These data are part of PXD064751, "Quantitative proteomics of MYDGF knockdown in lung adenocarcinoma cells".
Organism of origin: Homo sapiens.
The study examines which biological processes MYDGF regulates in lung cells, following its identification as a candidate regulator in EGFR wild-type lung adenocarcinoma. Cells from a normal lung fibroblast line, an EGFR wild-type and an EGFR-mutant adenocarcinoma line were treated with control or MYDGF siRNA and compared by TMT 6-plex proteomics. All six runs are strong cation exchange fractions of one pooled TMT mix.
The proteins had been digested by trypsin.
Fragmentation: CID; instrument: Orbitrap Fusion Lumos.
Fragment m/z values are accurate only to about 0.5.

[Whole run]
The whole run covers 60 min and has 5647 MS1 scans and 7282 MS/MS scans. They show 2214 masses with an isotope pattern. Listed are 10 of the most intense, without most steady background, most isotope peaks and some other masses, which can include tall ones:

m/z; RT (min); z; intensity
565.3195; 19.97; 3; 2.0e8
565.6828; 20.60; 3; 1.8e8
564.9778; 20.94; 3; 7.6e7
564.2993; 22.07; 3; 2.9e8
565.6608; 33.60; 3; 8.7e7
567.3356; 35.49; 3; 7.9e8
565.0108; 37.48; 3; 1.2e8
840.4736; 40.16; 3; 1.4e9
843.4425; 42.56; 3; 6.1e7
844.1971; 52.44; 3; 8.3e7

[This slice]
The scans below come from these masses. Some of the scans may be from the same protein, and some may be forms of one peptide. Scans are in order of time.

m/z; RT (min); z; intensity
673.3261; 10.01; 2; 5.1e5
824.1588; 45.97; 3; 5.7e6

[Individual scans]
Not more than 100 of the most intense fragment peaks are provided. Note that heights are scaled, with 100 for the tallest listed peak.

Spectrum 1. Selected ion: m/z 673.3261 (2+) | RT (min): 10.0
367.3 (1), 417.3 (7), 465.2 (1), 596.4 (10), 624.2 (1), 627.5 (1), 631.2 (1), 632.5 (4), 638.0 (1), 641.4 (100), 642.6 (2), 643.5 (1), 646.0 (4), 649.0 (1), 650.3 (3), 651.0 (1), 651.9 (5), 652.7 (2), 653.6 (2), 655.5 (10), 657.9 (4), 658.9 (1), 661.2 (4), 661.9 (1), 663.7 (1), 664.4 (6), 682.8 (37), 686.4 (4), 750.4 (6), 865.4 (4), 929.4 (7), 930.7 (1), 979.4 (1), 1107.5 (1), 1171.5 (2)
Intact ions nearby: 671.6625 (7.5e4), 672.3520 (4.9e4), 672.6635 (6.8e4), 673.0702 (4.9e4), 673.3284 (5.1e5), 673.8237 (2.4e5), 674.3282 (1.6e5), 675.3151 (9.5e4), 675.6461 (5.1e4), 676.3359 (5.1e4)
Labelled peaks: y3 = 417.3; y6 = 750.4; y7 = 865.4; b3 = 596.4; b6 = 929.4; prec-18^2 = 664.4
Top candidate: [TMT6plex]-HNDM[Oxidation]ADLER
Confidence: 0.90

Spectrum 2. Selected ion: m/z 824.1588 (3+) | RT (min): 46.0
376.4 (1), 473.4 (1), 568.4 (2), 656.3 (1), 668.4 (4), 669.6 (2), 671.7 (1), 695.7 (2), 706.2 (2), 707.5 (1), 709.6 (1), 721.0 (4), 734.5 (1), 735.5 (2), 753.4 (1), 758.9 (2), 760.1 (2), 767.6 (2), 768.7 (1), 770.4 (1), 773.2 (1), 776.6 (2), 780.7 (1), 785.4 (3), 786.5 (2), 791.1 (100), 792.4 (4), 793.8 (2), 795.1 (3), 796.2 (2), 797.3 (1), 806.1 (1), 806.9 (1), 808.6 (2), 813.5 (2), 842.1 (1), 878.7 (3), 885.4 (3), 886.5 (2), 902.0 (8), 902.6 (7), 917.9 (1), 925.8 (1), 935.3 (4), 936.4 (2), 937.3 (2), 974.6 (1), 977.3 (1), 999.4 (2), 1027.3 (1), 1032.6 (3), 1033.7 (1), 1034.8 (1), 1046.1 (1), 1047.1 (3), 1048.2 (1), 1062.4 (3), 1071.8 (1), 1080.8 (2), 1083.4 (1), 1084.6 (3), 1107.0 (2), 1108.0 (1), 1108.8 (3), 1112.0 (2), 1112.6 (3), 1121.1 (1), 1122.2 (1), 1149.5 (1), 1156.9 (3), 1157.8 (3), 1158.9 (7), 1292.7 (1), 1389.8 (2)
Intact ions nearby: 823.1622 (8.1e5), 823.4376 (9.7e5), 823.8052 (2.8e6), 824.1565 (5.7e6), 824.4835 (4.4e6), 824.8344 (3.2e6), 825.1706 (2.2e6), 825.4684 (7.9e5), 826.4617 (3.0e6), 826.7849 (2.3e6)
Labelled peaks: -
Top candidate: none found

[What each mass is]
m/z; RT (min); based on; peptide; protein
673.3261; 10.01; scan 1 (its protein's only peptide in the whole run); [TMT6plex]-HNDM[Oxidation]ADLER; SPTLC1 (rests on one peptide)
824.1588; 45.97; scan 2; unknown; -